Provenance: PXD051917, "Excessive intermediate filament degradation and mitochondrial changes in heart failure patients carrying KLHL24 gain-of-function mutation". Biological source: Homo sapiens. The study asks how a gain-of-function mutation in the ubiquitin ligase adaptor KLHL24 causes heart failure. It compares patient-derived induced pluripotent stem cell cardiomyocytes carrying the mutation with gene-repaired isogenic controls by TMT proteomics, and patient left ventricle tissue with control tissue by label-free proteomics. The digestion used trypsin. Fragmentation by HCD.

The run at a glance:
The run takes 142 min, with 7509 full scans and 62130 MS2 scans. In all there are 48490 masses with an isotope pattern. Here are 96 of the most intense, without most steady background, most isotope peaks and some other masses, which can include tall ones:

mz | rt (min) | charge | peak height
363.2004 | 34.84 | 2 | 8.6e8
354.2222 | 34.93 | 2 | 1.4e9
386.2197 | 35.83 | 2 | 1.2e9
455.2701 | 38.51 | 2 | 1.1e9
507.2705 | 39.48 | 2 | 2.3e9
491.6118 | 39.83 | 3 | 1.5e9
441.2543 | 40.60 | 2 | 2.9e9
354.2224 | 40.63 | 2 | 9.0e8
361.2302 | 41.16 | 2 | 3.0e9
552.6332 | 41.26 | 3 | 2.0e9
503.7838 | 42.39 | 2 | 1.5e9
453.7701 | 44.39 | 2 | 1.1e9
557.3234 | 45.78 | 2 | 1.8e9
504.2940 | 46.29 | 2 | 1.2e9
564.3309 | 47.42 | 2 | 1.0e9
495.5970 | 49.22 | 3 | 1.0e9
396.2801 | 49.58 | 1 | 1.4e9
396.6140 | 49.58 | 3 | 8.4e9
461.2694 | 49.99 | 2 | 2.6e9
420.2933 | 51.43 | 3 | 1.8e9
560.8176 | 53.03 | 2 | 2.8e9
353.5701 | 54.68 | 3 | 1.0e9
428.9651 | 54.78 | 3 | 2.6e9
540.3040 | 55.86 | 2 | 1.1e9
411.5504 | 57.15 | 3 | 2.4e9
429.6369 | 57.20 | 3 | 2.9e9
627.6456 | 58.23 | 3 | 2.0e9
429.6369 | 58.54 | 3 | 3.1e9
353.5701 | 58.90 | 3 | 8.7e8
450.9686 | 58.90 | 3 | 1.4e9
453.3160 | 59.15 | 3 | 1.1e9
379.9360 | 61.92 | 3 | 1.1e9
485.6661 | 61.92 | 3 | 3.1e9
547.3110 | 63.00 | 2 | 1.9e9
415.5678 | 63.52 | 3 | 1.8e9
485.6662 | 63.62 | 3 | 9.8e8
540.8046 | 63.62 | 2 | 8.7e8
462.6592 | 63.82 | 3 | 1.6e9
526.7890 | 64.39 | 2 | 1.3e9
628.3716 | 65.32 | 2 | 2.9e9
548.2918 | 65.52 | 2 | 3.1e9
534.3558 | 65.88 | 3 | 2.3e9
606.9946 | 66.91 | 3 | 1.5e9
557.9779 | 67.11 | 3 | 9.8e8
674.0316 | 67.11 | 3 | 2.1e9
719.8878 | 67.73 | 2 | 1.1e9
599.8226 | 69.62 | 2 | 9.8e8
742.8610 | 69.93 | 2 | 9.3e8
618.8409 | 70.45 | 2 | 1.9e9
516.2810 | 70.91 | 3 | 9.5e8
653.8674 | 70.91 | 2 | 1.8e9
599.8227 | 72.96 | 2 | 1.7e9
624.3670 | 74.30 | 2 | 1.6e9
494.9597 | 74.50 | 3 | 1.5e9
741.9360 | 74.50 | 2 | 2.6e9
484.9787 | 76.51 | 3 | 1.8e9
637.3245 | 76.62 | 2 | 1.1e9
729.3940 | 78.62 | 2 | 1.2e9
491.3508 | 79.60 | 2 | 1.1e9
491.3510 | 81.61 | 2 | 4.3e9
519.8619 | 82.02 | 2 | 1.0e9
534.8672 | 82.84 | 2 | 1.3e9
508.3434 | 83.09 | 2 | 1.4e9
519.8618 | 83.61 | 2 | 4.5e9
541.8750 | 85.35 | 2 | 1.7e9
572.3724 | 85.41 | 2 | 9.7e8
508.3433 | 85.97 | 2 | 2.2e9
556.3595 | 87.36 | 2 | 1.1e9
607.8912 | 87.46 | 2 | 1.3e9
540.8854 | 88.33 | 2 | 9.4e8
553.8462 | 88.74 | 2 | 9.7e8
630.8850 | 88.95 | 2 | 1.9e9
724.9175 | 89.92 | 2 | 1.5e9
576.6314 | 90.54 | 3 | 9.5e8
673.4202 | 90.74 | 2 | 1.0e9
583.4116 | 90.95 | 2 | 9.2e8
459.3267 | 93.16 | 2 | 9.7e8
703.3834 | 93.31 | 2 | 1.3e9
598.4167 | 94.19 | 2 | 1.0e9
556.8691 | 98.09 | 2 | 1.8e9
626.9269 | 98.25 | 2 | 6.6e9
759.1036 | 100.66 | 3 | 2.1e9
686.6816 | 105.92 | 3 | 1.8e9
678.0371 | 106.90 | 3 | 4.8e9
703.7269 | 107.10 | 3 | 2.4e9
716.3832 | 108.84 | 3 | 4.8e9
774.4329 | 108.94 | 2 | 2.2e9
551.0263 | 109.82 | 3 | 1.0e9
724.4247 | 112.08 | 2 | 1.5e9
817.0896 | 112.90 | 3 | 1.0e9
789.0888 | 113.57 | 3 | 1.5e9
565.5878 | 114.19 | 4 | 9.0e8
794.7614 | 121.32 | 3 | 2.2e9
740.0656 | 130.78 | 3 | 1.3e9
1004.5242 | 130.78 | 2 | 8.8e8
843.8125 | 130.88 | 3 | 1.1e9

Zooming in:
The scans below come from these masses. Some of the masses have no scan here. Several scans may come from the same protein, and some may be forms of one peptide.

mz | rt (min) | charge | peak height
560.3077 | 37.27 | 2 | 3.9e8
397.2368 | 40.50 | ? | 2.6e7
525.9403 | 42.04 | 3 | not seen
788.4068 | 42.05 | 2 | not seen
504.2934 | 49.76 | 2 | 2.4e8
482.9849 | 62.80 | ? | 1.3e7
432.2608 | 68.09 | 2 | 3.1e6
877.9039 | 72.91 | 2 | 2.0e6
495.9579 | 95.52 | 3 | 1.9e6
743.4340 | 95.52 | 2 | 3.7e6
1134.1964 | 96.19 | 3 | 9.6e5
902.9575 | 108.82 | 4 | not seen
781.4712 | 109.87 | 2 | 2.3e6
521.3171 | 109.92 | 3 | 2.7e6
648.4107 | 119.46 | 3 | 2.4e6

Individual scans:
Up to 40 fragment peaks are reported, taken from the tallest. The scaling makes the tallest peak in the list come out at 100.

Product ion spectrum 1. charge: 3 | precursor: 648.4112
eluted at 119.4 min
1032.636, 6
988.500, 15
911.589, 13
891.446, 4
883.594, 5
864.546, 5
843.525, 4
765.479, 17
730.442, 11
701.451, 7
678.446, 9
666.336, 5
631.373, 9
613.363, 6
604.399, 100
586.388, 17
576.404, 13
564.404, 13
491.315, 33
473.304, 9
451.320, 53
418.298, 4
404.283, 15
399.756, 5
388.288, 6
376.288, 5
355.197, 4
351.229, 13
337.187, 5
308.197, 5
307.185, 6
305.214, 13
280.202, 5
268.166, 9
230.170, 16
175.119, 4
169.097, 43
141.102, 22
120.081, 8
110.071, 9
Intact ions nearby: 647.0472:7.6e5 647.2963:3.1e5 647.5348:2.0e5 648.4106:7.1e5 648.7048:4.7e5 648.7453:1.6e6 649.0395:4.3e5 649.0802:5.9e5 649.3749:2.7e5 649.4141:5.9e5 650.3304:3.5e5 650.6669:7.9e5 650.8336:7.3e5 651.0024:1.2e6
Identified fragments:
  451.320 y1 +K(tmtpro)
  564.404 y2 +I
  678.446 y3 +N
  765.479 y4 +S
  864.546 y5 +V
  1032.636 y7 +PA
  404.283 b1 +(tmtpro)-V
  491.315 b2 +S
  604.399 b3 +L
  701.451 b4 +P
  911.589 b6 +PI
  473.304 b2-H2O
  586.388 b3-H2O
  376.288 a1
  576.404 a3
  883.594 a6
  141.102 PA-CO internal
  169.097 PA internal
  268.166 PAV internal
  308.197 LPP internal
  355.197 PAVS internal
  305.214 cleaved tag
Interpretation: (tmtpro)-VSLPPIPAVSNIK(tmtpro) (99%)
Protein: Ubiquitin-associated protein 1 (UBAP1, Q9NZ09)

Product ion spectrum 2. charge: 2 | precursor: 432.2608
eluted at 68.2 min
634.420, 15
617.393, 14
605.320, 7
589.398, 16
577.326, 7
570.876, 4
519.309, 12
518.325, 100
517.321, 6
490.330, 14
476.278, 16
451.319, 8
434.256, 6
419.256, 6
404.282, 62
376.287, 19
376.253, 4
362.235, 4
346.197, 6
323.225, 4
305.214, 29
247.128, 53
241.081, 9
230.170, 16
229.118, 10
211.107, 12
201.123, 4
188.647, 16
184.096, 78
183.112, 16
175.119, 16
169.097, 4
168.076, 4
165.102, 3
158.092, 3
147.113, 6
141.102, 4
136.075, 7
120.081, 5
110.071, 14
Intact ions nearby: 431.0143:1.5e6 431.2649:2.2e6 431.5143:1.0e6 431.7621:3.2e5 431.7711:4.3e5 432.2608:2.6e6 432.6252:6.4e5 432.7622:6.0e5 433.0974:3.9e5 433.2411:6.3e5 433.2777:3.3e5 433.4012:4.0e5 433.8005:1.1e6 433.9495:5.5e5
Identified fragments: none
Interpretation: not identified

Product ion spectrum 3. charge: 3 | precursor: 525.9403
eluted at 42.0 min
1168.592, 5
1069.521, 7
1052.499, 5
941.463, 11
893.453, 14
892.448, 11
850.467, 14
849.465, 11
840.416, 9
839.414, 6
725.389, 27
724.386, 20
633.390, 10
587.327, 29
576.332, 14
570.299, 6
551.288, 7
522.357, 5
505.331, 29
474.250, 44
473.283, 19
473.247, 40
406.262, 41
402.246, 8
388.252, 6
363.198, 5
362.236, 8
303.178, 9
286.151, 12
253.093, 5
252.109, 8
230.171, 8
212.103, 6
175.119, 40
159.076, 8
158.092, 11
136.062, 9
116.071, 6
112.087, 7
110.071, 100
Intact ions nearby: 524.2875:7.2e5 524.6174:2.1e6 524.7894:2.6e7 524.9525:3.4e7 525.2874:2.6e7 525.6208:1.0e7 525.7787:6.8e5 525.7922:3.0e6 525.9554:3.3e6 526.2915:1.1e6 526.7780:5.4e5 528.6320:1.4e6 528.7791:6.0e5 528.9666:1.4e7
Identified fragments:
  175.119 y1 +R
  303.178 y3 +AG
  158.092 y1-NH3
  286.151 y3-NH3
  112.087 imm(R-NH3)
Interpretation: (tmtpro)-AASQPPNSSEAGR (60%); alternatively something unlisted (40%)
Protein: Ena/VASP-like protein (EVL, Q9UI08), if the peptide is right
Another precursor seems to contribute: (tmtpro)-TVQTDHNAVQR (3+, m/z 524.95): y3 402.246, y4 473.283, b2 505.331, y5 587.327, b3 633.390, y6 724.386, y7 839.414, b5 849.465

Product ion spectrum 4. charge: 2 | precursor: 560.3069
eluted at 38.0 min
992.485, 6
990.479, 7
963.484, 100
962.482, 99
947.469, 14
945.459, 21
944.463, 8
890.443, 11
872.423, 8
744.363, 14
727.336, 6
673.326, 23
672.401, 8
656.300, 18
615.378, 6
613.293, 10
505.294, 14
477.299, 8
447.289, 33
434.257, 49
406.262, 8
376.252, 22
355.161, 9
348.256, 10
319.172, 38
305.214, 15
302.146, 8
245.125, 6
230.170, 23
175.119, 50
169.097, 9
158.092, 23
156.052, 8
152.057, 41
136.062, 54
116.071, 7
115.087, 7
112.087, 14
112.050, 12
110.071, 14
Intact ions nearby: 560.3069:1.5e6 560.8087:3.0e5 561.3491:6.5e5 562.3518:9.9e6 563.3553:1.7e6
Identified fragments:
  175.119 y1 +R
  319.172 y3 +GS
  673.326 y7
  744.363 y8 +A
  376.252 b1 +(tmtpro)-A
  447.289 b2 +A
  615.378 b4 +PA
  672.401 b5 +G
  158.092 y1-NH3
  245.125 y2-NH3
  302.146 y3-NH3
  656.300 y7-NH3
  727.336 y8-NH3
  348.256 a1
  355.161 PAGE internal
  112.087 imm(R-NH3)
  305.214 cleaved tag
Interpretation: (tmtpro)-AAPAGEGSR (99%)
Protein: Heat shock protein beta-2 (HSPB2, Q16082)

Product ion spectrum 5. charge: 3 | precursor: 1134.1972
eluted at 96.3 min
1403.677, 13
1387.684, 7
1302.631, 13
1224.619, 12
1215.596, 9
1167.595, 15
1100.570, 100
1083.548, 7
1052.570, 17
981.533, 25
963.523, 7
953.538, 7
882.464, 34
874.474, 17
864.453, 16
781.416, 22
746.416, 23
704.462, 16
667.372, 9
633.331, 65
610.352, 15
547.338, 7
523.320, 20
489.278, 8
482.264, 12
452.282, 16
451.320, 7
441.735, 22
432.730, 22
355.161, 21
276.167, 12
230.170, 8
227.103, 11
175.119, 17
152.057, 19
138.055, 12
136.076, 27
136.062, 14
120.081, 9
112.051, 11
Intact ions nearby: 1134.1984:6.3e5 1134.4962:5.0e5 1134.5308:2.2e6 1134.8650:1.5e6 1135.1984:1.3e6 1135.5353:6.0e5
Identified fragments:
  175.119 y1 +R
  276.167 y2 +T
  489.278 y4 +NV
  633.331 y6 +GS
  746.416 y7 +I
  874.474 y8 +Q
  1100.570 y10 +PE
  1215.596 y11 +D
  1302.631 y12 +S
  1403.677 y13 +T
  452.282 b1 +(tmtpro)-F
  523.320 b2 +A
  610.352 b3 +S
  667.372 b4 +G
  781.416 b5 +N
  882.464 b6 +T
  981.533 b7 +V
  1052.570 b8 +A
  1167.595 b9 +D
  1224.619 b10 +G
  1387.684 b11 +Y
  1083.548 y10-NH3
  864.453 b6-H2O
  963.523 b7-H2O
  953.538 a7
  227.103 PE internal
  355.161 PEQ internal
  120.081 imm(F)
  136.076 imm(Y)
Interpretation: (tmtpro)-FASGNTVADGYSSSDSFTSDPEQIGSNVTR (99%)
Protein: RalBP1-associated Eps domain-containing protein 1 (REPS1, Q96D71)

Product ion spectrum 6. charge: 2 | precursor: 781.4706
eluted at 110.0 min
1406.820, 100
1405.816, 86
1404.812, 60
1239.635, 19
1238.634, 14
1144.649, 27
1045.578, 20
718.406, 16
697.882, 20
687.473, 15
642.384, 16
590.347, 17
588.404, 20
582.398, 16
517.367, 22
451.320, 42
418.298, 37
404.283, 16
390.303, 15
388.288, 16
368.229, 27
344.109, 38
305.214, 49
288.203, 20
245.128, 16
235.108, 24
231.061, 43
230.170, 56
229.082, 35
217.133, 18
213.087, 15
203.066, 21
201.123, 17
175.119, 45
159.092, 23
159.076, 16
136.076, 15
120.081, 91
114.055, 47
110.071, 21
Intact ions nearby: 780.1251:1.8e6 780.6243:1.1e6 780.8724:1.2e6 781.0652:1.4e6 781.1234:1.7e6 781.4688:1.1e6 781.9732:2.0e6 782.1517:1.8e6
Identified fragments:
  175.119 y1 +R
  288.203 y2 +L
  1045.578 y10
  1144.649 y11 +V
  418.298 b1 +(tmtpro)-L
  517.367 b2 +V
  588.404 b3 +A
  687.473 b4 +V
  368.229 y3-NH3
  390.303 a1
  120.081 imm(F)
  305.214 cleaved tag
Interpretation: (tmtpro)-LVAVAQSGFPLR (99%)
Protein: RalBP1-associated Eps domain-containing protein 1 (REPS1, Q96D71)

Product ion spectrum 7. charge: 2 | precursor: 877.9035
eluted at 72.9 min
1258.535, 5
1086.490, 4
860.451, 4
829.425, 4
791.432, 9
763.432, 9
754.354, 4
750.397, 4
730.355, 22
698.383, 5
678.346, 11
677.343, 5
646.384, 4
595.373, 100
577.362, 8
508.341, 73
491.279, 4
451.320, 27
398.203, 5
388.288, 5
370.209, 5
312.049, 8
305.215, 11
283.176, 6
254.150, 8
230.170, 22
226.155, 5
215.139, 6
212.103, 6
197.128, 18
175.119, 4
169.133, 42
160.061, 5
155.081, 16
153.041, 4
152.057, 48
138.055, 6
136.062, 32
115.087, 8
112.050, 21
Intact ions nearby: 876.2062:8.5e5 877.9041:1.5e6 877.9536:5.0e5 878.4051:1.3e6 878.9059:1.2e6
Identified fragments: none
Interpretation: no confident match

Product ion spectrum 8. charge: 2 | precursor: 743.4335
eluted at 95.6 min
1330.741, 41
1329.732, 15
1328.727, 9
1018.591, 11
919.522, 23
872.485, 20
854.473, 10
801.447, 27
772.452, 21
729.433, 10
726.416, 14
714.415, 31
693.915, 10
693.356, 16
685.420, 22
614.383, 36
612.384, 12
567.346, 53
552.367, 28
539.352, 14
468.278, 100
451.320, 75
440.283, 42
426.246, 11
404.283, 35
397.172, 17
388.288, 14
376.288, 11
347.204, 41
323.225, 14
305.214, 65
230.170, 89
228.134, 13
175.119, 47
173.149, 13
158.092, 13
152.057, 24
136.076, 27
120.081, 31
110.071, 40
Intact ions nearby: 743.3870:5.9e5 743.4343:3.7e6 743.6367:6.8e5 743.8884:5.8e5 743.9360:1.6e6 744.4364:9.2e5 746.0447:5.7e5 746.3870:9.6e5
Identified fragments:
  451.320 y1 +K(tmtpro)
  614.383 y2 +Y
  685.420 y3 +A
  772.452 y4 +S
  919.522 y5 +F
  1018.591 y6 +V
  468.278 b1 +(tmtpro)-Y
  567.346 b2 +V
  714.415 b3 +F
  801.447 b4 +S
  872.485 b5 +A
  854.473 b5-H2O
  440.283 a1
  539.352 a2
  120.081 imm(F)
  136.076 imm(Y)
  305.214 cleaved tag
Interpretation: (tmtpro)-YVFSAYK(tmtpro) (99%)
Protein: Polynucleotide 5'-hydroxyl-kinase NOL9 (NOL9, Q5SY16)

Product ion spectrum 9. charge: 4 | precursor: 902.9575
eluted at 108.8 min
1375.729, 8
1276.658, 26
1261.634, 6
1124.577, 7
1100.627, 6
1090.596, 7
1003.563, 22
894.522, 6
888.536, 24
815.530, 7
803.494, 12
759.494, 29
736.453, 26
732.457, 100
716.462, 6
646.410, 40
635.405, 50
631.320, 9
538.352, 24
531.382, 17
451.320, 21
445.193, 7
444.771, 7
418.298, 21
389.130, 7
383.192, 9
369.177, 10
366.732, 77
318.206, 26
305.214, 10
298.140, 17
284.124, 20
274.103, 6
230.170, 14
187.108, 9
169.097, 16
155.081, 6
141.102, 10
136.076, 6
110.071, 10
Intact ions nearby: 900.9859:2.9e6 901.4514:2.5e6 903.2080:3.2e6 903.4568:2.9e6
Identified fragments:
  451.320 y1 +K(tmtpro)
  538.352 y2 +S
  635.405 y3 +P
  318.206 y3 2+
  732.457 y4 +P
  366.732 y4 2+
  803.494 y5 +A
  1100.627 y8 +PAE
  418.298 b1 +(tmtpro)-L
  531.382 b2 +I
  646.410 b3 +D
  759.494 b4 +L
  888.536 b5 +E
  1003.563 b6 +D
  1090.596 b7 +S
  1276.658 b9 +AD
  1375.729 b10 +V
  141.102 PA-CO internal
  155.081 PG internal
  169.097 PA internal
  274.103 DSA internal
  284.124 PGE internal
  298.140 PAE internal
  369.177 PAEA internal
  383.192 PGEV internal
  389.130 DSAD internal
  445.193 LEDS internal
  136.076 imm(Y)
  305.214 cleaved tag
Interpretation: (tmtpro)-LIDLEDSADVGDQPGEVGYSGSPAEAPPSK(tmtpro) (99%)
Protein: RalBP1-associated Eps domain-containing protein 1 (REPS1, Q96D71)

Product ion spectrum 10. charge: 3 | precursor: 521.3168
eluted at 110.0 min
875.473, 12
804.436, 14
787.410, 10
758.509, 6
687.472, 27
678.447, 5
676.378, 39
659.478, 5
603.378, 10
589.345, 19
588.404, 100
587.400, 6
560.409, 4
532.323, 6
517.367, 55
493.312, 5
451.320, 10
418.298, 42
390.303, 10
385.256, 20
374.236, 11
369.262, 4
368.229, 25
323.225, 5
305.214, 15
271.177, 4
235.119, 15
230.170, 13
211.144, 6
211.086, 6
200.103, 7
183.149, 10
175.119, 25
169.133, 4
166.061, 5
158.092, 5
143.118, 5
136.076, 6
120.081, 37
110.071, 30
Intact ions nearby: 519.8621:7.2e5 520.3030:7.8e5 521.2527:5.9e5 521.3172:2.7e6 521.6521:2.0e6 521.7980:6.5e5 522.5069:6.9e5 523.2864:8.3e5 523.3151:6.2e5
Same neutral mass as scan 6, at another charge and at about the same time. Shared peaks include scan 6's b1, b2, b3, b4 and y1.
Identified fragments:
  175.119 y1 +R
  385.256 y3 +PL
  532.323 y4 +F
  589.345 y5 +G
  676.378 y6 +S
  804.436 y7 +Q
  875.473 y8 +A
  418.298 b1 +(tmtpro)-L
  517.367 b2 +V
  588.404 b3 +A
  687.472 b4 +V
  758.509 b5 +A
  158.092 y1-NH3
  271.177 y2-NH3
  368.229 y3-NH3
  787.410 y7-NH3
  390.303 a1
  560.409 a3
  659.478 a4
  183.149 PL-CO internal
  200.103 AQ internal
  211.144 PL internal
  120.081 imm(F)
  305.214 cleaved tag
Interpretation: (tmtpro)-LVAVAQSGFPLR (99%)
Protein: RalBP1-associated Eps domain-containing protein 1 (REPS1, Q96D71)

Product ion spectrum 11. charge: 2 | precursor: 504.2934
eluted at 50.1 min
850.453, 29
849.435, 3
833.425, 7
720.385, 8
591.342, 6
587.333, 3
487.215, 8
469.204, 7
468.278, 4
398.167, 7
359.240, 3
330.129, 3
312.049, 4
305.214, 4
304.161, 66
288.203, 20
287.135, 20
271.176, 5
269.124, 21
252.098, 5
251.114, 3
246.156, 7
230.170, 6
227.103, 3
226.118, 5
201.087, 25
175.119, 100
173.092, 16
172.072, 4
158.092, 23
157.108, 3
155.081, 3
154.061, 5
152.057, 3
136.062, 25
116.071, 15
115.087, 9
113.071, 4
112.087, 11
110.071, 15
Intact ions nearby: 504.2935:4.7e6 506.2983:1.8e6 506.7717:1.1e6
Identified fragments:
  175.119 y1 +R
  288.203 y2 +L
  591.342 b4
  720.385 b5 +E
  157.108 y1-H2O
  158.092 y1-NH3
  271.176 y2-NH3
  112.087 imm(R-NH3)
  305.214 cleaved tag
Interpretation: (tmtpro)-AGASELR (85%); alternatively (tmtpro)-ATDGALR (5%)
The fragments do not clearly separate these candidates.
Protein: Heat shock protein beta-2 (HSPB2, Q16082)

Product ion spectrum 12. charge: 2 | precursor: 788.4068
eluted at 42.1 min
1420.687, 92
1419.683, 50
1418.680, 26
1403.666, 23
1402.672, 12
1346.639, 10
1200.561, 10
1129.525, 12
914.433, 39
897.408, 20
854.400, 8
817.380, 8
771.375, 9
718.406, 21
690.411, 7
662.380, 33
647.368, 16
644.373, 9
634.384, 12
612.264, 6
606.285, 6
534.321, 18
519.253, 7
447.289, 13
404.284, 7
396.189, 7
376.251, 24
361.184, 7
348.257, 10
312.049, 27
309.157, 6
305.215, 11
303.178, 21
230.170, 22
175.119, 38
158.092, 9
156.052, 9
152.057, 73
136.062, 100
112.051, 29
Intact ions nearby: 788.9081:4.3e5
Identified fragments:
  175.119 y1 +R
  303.178 y3 +AG
  519.253 y5 +SE
  606.285 y6 +S
  817.380 y8 +PN
  914.433 y9 +P
  1129.525 y11 +SQ
  1200.561 y12 +A
  376.251 b1 +(tmtpro)-A
  447.289 b2 +A
  534.321 b3 +S
  662.380 b4 +Q
  158.092 y1-NH3
  897.408 y9-NH3
  644.373 b4-H2O
  348.257 a1
  634.384 a4
  309.157 PPN internal
  396.189 PPNS internal
  612.264 PPNSSE internal
  305.215 cleaved tag
Interpretation: (tmtpro)-AASQPPNSSEAGR (99%)
Protein: Ena/VASP-like protein (EVL, Q9UI08)

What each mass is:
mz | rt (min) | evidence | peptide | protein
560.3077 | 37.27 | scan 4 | (tmtpro)-AAPAGEGSR | HSPB2
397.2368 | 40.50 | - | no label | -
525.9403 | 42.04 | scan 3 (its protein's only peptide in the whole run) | (tmtpro)-AASQPPNSSEAGR (uncertain) | EVL, if the peptide is right (rests on one peptide)
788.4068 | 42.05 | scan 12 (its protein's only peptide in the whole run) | (tmtpro)-AASQPPNSSEAGR | EVL (rests on one peptide)
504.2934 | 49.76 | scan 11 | (tmtpro)-AGASELR | HSPB2
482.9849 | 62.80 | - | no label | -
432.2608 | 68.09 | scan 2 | no label | -
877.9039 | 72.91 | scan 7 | no label | -
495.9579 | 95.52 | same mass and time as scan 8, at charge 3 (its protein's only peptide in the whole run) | (tmtpro)-YVFSAYK(tmtpro) | NOL9 (rests on one peptide)
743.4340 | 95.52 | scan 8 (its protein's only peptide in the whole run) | (tmtpro)-YVFSAYK(tmtpro) | NOL9 (rests on one peptide)
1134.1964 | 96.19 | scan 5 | (tmtpro)-FASGNTVADGYSSSDSFTSDPEQIGSNVTR | REPS1
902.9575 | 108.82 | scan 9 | (tmtpro)-LIDLEDSADVGDQPGEVGYSGSPAEAPPSK(tmtpro) | REPS1
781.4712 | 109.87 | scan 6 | (tmtpro)-LVAVAQSGFPLR | REPS1
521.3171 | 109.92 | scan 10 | (tmtpro)-LVAVAQSGFPLR | REPS1
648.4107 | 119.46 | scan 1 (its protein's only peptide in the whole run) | (tmtpro)-VSLPPIPAVSNIK(tmtpro) | UBAP1 (rests on one peptide)

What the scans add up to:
- Scans 4 and 11: 2 peptides of Heat shock protein beta-2 (HSPB2, Q16082). These scans cover residues 53-68 of its 182 residues.
- Scans 5, 6, 9 and 10: 3 peptides of RalBP1-associated Eps domain-containing protein 1 (REPS1, Q96D71). These scans cover residues 75-86, 371-400 and 503-532 of its 796 residues.